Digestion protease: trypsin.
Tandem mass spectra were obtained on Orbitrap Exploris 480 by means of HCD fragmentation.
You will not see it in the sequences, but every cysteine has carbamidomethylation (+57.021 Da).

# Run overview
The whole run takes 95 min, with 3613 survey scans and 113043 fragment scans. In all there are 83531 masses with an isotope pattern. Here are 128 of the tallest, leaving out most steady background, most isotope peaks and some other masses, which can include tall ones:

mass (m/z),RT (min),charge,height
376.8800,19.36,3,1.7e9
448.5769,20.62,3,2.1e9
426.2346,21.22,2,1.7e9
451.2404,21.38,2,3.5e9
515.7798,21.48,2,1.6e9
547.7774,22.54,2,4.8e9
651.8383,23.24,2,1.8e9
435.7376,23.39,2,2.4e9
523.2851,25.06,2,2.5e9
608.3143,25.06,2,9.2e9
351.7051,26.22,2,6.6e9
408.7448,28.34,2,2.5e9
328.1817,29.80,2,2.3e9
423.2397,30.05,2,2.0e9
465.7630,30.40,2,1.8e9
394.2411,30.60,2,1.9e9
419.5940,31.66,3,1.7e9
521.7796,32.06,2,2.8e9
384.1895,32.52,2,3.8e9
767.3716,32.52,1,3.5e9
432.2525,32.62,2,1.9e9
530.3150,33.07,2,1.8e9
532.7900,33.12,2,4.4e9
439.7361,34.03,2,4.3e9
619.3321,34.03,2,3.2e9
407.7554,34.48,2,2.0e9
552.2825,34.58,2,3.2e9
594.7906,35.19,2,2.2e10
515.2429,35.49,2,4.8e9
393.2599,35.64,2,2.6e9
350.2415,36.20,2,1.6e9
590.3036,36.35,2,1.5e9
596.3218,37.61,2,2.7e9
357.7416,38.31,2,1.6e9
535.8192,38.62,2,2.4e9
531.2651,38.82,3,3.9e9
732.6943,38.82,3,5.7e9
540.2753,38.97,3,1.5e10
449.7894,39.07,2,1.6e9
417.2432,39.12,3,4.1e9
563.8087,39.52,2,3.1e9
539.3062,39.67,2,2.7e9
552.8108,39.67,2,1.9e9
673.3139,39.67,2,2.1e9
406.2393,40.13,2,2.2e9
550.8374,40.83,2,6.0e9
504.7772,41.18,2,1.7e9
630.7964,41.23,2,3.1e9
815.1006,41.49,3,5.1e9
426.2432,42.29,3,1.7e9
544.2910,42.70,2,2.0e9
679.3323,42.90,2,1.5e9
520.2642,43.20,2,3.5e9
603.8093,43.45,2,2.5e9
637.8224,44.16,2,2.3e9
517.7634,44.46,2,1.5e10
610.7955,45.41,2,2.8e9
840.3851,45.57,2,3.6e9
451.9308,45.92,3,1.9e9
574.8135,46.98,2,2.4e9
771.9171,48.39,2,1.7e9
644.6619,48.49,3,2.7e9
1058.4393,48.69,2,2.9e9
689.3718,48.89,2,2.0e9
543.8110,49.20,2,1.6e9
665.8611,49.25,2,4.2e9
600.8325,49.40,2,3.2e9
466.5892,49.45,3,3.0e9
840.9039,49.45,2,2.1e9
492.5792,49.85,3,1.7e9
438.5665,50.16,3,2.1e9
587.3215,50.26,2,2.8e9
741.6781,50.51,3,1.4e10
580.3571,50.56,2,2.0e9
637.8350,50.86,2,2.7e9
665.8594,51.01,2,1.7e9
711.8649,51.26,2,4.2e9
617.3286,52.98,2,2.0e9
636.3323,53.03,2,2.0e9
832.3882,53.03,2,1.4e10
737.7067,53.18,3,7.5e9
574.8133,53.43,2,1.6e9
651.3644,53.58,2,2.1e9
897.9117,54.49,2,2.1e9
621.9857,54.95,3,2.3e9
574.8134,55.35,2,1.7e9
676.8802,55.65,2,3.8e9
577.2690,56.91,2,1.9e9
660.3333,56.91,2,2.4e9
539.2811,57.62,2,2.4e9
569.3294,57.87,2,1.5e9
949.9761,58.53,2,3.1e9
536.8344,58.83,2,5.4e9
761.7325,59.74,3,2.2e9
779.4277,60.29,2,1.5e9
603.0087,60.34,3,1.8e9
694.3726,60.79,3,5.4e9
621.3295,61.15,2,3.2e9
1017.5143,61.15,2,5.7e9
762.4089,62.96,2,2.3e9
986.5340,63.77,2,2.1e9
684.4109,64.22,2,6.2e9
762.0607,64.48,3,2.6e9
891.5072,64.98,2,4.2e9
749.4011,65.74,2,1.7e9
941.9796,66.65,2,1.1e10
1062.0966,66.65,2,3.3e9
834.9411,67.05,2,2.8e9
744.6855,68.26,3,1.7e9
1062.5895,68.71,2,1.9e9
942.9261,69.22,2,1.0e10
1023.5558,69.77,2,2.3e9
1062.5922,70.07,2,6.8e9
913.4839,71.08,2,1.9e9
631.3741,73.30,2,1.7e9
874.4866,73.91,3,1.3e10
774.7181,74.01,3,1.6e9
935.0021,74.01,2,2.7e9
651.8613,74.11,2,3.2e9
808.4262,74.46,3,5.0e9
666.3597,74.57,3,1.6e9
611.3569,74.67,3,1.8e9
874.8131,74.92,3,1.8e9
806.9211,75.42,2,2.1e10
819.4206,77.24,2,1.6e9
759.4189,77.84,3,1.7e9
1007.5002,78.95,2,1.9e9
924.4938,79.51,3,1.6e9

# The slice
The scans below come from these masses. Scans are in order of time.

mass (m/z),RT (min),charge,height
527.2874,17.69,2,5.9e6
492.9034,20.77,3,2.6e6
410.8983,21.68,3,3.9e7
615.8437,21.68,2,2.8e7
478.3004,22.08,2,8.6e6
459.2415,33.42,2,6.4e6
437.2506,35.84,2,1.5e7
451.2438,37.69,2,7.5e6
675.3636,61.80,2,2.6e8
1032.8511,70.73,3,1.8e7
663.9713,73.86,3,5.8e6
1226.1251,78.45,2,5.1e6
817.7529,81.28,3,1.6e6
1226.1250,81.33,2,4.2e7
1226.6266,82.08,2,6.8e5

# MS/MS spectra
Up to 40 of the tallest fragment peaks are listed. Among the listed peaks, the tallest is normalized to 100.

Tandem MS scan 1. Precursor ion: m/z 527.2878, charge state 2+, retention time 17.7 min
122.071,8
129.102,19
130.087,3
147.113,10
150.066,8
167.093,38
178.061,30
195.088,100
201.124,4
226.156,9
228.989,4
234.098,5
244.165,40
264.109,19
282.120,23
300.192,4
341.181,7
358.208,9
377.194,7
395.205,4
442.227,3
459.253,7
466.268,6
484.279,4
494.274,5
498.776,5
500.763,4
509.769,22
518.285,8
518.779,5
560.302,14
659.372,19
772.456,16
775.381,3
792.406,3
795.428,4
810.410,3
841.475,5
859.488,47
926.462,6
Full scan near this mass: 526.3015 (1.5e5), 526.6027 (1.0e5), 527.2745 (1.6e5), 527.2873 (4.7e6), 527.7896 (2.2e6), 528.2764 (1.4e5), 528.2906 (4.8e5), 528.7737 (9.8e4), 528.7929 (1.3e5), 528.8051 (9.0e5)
Proposed peptide: GHSIVTTNPK, very strong, 99%
Fragment matches:
129.10: y1-H2O
130.09: y1-NH3
147.11: y1
167.09: a2
195.09: b2
201.12: int SI
226.16: y2-H2O
244.17: y2
264.11: b3-H2O
282.12: b3
300.19: int SIV
341.18: y3-NH3
358.21: y3
377.19: b4-H2O
395.21: b4
442.23: y4-NH3
459.25: y4
494.27: b5
498.78: y9++
518.29: p-H2O++
518.78: p-NH3++
560.30: y5
659.37: y6
772.46: y7
792.41: b8-H2O
810.41: b8
841.48: y8-H2O
859.49: y8

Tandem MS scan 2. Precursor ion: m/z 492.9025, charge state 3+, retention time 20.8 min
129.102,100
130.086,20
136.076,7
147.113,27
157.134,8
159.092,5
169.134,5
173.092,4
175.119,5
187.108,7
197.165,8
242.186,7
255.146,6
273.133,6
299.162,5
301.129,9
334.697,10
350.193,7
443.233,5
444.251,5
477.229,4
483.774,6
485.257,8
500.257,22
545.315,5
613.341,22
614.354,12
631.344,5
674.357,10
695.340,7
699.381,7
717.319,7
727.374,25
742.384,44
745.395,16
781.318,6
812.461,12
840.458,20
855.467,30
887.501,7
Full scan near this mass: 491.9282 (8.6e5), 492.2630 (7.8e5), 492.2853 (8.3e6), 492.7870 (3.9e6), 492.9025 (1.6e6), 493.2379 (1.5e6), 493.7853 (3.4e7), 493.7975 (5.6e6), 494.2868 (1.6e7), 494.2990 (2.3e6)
Proposed peptide: HYAKPVGEDM(ox)WK, strong, 90%
Fragment matches:
129.10: y1-H2O
130.09: y1-NH3
136.08: imm(Y)
147.11: y1
159.09: imm(W)
273.13: a2
299.16: b5++
301.13: b2
500.26: b4
717.32: y6-CH4SO
781.32: y6

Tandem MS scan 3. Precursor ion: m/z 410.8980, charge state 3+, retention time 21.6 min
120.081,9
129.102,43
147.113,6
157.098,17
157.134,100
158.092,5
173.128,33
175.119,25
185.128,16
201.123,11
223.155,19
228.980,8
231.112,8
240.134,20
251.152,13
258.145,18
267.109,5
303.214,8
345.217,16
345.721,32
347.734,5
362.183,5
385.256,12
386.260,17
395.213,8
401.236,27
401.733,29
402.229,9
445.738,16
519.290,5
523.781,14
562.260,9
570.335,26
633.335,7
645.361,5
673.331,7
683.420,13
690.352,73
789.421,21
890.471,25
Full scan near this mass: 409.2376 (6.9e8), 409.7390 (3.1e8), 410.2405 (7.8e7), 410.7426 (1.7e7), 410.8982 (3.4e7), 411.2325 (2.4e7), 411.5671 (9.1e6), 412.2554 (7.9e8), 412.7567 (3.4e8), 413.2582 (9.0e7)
Proposed peptide: AIGVTVGNTDRK, very strong, 99%
Fragment matches:
129.10: y1-H2O
147.11: y1
157.10: int GV
157.13: a2
173.13: int VT-CO
185.13: b2
201.12: int VT
240.13: int GVT-H2O
258.15: int GVT
303.21: y2
395.21: y7++
445.74: y8++
519.29: y4
523.78: y10++
633.34: y5
673.33: y6-NH3
690.35: y6
789.42: y7
890.47: y8

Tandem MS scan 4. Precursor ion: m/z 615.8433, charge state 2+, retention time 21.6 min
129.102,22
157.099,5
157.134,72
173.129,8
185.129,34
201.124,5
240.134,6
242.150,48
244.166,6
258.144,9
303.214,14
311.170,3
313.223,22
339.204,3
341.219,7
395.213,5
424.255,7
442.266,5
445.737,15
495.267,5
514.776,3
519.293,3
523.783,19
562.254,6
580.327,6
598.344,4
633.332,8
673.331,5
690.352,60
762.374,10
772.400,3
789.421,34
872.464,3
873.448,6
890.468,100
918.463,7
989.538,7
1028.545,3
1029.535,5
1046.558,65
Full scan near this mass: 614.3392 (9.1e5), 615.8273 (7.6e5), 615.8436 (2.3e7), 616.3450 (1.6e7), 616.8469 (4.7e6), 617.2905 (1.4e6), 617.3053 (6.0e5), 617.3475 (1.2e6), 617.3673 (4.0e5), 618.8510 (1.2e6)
The same neutral mass as scan 3, in a different charge state and at about the same time. The peaks in common include scan 3's y4, y5, y6, y7, y7++, y8, y8++ and y10++.
Proposed peptide: AIGVTVGNTDRK, very strong, 99%
Fragment matches:
129.10: y1-H2O
157.10: int GV
157.13: a2
173.13: int VT-CO
185.13: b2
201.12: int VT
240.13: int GVT-H2O
242.15: b3
258.14: int GVT
303.21: y2
313.22: a4
341.22: b4
395.21: y7++
424.26: b5-H2O
442.27: b5
445.74: y8++
495.27: y9++
514.78: y10-H2O++
519.29: y4
523.78: y10++
580.33: y11++
633.33: y5
673.33: y6-NH3
690.35: y6
772.40: y7-NH3
789.42: y7
872.46: y8-H2O
873.45: y8-NH3
890.47: y8
989.54: y9
1028.55: y10-H2O
1029.54: y10-NH3
1046.56: y10

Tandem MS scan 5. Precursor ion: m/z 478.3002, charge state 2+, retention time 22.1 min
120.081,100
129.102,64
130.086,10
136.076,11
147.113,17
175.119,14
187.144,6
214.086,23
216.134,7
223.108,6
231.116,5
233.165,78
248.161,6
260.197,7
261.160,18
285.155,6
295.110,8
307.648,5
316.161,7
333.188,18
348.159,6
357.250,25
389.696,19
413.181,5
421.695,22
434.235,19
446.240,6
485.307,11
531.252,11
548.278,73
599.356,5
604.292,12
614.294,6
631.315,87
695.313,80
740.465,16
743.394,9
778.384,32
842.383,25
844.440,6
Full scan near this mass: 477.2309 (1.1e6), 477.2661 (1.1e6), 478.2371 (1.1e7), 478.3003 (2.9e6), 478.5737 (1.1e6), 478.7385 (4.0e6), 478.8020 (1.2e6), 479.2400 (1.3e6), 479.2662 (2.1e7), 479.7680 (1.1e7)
Proposed peptide: SKGNIVPLK, strong, 90%
Fragment matches:
129.10: y1-H2O
130.09: y1-NH3
147.11: y1
216.13: b2
260.20: y2
357.25: y3
599.36: b6
740.47: y7

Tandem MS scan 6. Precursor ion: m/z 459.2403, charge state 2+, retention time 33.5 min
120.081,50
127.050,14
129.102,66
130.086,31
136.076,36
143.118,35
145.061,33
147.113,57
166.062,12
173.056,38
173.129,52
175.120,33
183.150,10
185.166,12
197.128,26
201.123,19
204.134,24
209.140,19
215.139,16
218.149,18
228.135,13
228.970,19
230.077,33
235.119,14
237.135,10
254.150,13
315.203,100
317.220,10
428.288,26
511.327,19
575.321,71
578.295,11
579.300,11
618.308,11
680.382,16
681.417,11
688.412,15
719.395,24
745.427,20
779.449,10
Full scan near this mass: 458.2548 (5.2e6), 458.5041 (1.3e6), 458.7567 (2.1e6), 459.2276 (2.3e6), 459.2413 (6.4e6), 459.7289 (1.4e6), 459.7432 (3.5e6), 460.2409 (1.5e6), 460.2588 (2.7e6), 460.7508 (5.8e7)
Proposed peptide: DGGIM(ox)LPAK, very strong, 99%
Fragment matches:
129.10: y1-H2O
130.09: y1-NH3
145.06: a2
147.11: y1
173.06: b2
201.12: y2-NH3
218.15: y2
228.14: int GGI
230.08: b3
315.20: y3
428.29: y4
511.33: y5-CH4SO
575.32: y5
688.41: y6
745.43: y7

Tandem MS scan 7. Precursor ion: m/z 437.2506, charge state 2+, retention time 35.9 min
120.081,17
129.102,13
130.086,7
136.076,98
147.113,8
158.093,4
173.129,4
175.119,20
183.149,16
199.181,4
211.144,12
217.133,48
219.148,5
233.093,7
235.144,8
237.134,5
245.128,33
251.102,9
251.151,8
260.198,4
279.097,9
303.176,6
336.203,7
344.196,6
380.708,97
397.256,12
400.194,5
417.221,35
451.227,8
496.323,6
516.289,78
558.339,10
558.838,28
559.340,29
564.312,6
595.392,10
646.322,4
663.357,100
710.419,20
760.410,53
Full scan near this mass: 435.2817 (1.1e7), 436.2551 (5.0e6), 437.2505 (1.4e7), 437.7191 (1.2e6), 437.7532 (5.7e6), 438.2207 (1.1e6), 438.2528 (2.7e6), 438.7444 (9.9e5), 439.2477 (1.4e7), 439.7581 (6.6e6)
Proposed peptide: IPFVNGAR, very strong, 98%
Fragment matches:
120.08: imm(F)
158.09: y1-NH3
175.12: y1
183.15: a2
211.14: b2
217.13: int PF-CO
245.13: int PF
303.18: y3
344.20: int PFV
380.71: y7++
400.19: y4-NH3
417.22: y4
516.29: y5
663.36: y6
760.41: y7

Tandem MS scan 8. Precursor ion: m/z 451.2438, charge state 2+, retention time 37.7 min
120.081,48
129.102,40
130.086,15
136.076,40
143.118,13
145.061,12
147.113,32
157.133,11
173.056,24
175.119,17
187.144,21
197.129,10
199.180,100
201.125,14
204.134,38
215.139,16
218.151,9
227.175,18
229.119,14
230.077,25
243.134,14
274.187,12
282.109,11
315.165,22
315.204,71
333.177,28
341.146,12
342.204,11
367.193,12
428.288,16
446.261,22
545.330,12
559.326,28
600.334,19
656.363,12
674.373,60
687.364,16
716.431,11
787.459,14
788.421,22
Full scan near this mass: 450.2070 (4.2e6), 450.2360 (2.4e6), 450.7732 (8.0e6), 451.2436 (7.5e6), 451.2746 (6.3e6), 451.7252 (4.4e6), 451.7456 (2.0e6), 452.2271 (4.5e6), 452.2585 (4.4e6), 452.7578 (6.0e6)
Compared with scan 6, the neutral mass is about 15.99 Da lighter. Recurring here: that scan's b2, b3, y1, y2, y3 and y4. Shifted by that mass: that scan's y5 to 559.33.
Proposed peptide: DGGIMLPAK, very strong, 99%
Fragment matches:
129.10: y1-H2O
130.09: y1-NH3
145.06: a2
147.11: y1
173.06: b2
201.13: y2-NH3
218.15: y2
230.08: b3
315.20: y3
428.29: y4
559.33: y5

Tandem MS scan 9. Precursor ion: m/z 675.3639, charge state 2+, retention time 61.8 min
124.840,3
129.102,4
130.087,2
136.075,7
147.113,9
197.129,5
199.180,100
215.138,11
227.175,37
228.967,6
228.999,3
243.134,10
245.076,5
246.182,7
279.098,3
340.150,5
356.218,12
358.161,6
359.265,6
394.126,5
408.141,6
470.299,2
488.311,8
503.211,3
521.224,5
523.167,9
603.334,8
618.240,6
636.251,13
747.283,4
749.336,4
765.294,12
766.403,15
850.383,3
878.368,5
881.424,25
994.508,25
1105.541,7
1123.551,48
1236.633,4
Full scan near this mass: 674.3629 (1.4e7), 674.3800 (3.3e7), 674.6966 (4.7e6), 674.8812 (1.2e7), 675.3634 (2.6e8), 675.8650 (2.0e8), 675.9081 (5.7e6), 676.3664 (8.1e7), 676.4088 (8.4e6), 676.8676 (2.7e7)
Proposed peptide: LIELDYDEIVK, very strong, 99%
Fragment matches:
129.10: y1-H2O
130.09: y1-NH3
136.08: imm(Y)
147.11: y1
199.18: a2
215.14: int IE-CO
227.18: b2
243.13: int IE
245.08: int DE
246.18: y2
279.10: int DY
340.15: int ELD-H2O
356.22: b3
358.16: int ELD
359.27: y3
394.13: int DYD
408.14: int YDE
470.30: y4-H2O
488.31: y4
521.22: int ELDY
523.17: int DYDE
603.33: y5
766.40: y6
881.42: y7
994.51: y8
1105.54: y9-H2O
1123.55: y9
1236.63: y10

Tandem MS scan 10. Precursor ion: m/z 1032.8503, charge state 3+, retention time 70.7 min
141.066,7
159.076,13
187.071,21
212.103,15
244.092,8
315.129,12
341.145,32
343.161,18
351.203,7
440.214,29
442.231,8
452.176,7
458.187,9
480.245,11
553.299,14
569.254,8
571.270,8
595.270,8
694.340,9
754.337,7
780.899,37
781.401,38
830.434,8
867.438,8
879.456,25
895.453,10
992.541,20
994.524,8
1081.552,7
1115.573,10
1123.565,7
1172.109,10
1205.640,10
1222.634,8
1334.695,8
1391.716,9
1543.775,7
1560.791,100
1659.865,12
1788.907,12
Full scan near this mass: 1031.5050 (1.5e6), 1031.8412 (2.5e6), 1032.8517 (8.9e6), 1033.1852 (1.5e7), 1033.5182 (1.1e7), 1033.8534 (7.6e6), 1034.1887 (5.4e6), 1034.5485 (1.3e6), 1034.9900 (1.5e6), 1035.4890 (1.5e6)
Proposed peptide: GEQPNEVILDNVEVPEENVLGKVDEGFK, very strong, 99%
Fragment matches:
159.08: a2
187.07: b2
212.10: int PN
244.09: int NE
315.13: b3
341.15: int PNE
343.16: int NEV
351.20: y3
440.21: int PNEV
442.23: int LDNV
458.19: int DNVE
480.25: y4
553.30: int PNEVI
569.25: int PEENV
595.27: y5
694.34: y6
754.34: b7
780.90: y14++
781.40: y14++ M+1
830.43: y15++
879.46: y8
992.54: y9
1115.57: y20++
1172.11: y21++
1334.70: y12
1391.72: y25++
1543.78: y14-NH3
1560.79: y14
1659.87: y15
1788.91: y16

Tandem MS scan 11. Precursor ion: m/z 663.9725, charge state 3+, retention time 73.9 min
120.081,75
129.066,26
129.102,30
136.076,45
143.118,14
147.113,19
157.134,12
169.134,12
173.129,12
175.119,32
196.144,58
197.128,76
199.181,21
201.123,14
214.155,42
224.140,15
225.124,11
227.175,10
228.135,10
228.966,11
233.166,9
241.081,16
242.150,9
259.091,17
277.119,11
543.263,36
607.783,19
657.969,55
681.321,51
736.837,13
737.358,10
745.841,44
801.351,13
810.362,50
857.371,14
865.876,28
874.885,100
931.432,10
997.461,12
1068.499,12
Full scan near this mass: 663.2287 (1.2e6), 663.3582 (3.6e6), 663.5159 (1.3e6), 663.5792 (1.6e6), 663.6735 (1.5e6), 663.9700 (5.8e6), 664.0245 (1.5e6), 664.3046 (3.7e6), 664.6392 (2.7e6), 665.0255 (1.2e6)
Proposed peptide: QIEEEFEAMEREFFR, very strong, 99%
Fragment matches:
120.08: imm(F)
175.12: y1
214.16: a2
224.14: b2-H2O
225.12: b2-NH3
241.08: int EE-H2O
242.15: b2
259.09: int EE
277.12: int EF
543.26: y8++
607.78: y9++
657.97: p-H2O+++
681.32: y10++
736.84: y11-H2O++
745.84: y11++
801.35: y12-H2O++
810.36: y12++
865.88: y13-H2O++
874.89: y13++
931.43: y14++
997.46: y7-NH3
1068.50: y8-NH3

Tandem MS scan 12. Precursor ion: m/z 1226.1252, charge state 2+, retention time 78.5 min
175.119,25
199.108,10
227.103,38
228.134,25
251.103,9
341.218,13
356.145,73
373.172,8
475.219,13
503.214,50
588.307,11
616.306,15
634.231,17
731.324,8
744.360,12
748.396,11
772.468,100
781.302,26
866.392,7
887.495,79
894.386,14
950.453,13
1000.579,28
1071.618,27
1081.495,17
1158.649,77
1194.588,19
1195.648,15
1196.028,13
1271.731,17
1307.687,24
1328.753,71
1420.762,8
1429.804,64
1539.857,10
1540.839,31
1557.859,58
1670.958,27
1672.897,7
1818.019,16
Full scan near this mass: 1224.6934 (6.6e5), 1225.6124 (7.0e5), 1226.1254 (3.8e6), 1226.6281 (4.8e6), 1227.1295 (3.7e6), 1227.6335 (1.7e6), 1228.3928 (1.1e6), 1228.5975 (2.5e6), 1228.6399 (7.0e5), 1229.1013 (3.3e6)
Proposed peptide: DYPEEFIQTGISAIDGLNSLLR, very strong, 99%
Fragment matches:
175.12: y1
199.11: int PE-CO
227.10: int PE
228.13: int LN
251.10: a2
356.15: int PEE
503.21: int PEEF
634.23: b5
744.36: int PEEFIQ
772.47: y7
781.30: b6
866.39: a7
887.50: y8
894.39: b7
1000.58: y9
1071.62: y10
1158.65: y11
1271.73: y12
1328.75: y13
1429.80: y14
1539.86: y15-H2O
1540.84: y15-NH3
1557.86: y15
1670.96: y16
1818.02: y17

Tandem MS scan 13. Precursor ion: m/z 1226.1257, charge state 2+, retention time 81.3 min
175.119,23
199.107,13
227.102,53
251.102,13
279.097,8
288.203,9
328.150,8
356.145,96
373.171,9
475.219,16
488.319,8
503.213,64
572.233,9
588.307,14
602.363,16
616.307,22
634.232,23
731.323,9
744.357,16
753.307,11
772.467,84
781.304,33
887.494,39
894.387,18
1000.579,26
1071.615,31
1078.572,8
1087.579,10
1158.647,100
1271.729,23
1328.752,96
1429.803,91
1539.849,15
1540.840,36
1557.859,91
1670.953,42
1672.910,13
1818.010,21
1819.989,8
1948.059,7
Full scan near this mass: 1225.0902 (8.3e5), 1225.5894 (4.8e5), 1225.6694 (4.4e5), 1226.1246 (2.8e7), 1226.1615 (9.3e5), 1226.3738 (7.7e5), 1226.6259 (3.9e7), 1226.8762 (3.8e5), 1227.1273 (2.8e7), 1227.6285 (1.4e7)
The same precursor as scan 12, but 3 min later. Recurring here: that scan's y10, y11, y12, y13, y14, y15, y16 and y17.
Proposed peptide: DYPEEFIQTGISAIDGLNSLLR, very strong, 99%
Fragment matches:
175.12: y1
199.11: int PE-CO
227.10: int PE
251.10: a2
279.10: b2
288.20: y2
356.15: int PEE
488.32: y4
503.21: int PEEF
602.36: y5
634.23: b5
744.36: int PEEFIQ
753.31: a6
772.47: y7
781.30: b6
887.49: y8
894.39: b7
1000.58: y9
1071.62: y10
1078.57: y20-NH3++
1158.65: y11
1271.73: y12
1328.75: y13
1429.80: y14
1539.85: y15-H2O
1540.84: y15-NH3
1557.86: y15
1670.95: y16
1818.01: y17

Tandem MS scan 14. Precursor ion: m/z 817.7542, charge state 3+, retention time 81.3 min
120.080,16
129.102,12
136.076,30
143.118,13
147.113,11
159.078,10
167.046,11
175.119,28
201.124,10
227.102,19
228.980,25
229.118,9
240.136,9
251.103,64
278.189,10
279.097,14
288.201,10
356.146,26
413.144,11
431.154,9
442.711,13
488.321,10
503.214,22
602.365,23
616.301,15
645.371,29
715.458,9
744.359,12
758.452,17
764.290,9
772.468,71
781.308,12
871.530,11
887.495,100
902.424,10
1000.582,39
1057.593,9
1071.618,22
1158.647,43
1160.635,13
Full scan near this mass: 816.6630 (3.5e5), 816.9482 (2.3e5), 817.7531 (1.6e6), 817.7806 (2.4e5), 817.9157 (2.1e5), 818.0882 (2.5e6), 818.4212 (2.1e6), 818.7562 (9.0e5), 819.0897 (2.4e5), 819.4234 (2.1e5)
Same neutral mass as scan 13, at another charge and at about the same time. The peaks in common include that scan's y2, y4, y5, y7, y8, y9, y10 and y11.
Proposed peptide: DYPEEFIQTGISAIDGLNSLLR, very strong, 99%
Fragment matches:
120.08: imm(F)
136.08: imm(Y)
159.08: int TG
175.12: y1
201.12: int IS
227.10: int PE
229.12: int ID
251.10: a2
279.10: b2
288.20: y2
356.15: int PEE
488.32: y4
503.21: int PEEF
602.37: y5
616.30: int PEEFI
744.36: int PEEFIQ
772.47: y7
781.31: b6
887.50: y8
1000.58: y9
1071.62: y10
1158.65: y11

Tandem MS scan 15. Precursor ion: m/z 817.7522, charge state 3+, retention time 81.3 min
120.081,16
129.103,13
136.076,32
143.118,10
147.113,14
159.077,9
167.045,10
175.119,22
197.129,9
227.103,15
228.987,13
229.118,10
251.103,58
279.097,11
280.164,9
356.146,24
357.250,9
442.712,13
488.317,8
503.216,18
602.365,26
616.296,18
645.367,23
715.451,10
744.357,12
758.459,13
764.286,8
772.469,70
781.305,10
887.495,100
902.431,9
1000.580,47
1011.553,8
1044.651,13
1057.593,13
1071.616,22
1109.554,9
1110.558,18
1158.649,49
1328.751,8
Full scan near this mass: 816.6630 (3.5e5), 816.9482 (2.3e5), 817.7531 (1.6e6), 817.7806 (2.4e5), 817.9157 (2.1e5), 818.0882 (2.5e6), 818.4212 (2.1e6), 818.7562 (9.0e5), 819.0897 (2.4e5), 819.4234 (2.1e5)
The same neutral mass as scan 12, at another charge, but 3 min later. Shared peaks include that scan's b6, y1, y7, y8, y9, y10, y11 and y13.
Proposed peptide: DYPEEFIQTGISAIDGLNSLLR, very strong, 99%
Fragment matches:
120.08: imm(F)
136.08: imm(Y)
159.08: int TG
175.12: y1
227.10: int PE
229.12: int ID
251.10: a2
279.10: b2
356.15: int PEE
488.32: y4
503.22: int PEEF
602.37: y5
616.30: int PEEFI
715.45: y6
744.36: int PEEFIQ
772.47: y7
781.31: b6
887.50: y8
1000.58: y9
1071.62: y10
1158.65: y11
1328.75: y13

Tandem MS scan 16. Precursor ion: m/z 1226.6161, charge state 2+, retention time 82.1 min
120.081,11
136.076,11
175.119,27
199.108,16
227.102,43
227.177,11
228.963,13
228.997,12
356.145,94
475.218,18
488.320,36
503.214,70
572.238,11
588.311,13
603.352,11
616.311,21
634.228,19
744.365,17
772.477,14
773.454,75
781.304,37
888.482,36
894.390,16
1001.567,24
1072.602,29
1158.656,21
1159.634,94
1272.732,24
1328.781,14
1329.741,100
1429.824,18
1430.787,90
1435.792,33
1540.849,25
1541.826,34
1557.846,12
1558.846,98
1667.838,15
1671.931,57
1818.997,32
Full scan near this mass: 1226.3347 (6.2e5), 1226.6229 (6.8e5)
Relative to scan 14, the neutral mass is about 0.98 Da heavier. Recurring here: that scan's b6, y1 and y4. Moved by the same mass: that scan's y5 to 603.35, y7 to 773.45, y8 to 888.48, y9 to 1001.57, y10 to 1072.60.
Proposed peptide: DYPEEFIQTGISAIDGLN(deam)SLLR, very strong, 99%
Fragment matches:
120.08: imm(F)
136.08: imm(Y)
175.12: y1
199.11: int PE-CO
227.10: int PE
227.18: int LL
356.15: int PEE
488.32: y4
503.21: int PEEF
603.35: y5
773.45: y7
781.30: b6
888.48: y8
894.39: b7
1001.57: y9
1072.60: y10
1159.63: y11
1329.74: y13
1430.79: y14
1540.85: y15-H2O
1541.83: y15-NH3
1558.85: y15
1671.93: y16
1819.00: y17

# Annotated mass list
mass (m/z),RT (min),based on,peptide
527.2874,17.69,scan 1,GHSIVTTNPK
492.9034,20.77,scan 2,HYAKPVGEDM(ox)WK
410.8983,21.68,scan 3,AIGVTVGNTDRK
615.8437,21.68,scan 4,AIGVTVGNTDRK
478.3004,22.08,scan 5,SKGNIVPLK
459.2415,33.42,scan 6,DGGIM(ox)LPAK
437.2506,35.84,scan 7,IPFVNGAR
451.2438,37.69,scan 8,DGGIMLPAK
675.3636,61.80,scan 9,LIELDYDEIVK
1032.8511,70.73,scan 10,GEQPNEVILDNVEVPEENVLGKVDEGFK
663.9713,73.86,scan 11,QIEEEFEAMEREFFR
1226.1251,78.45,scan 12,DYPEEFIQTGISAIDGLNSLLR
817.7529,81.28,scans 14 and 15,DYPEEFIQTGISAIDGLNSLLR
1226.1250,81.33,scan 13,DYPEEFIQTGISAIDGLNSLLR
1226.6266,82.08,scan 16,DYPEEFIQTGISAIDGLN(deam)SLLR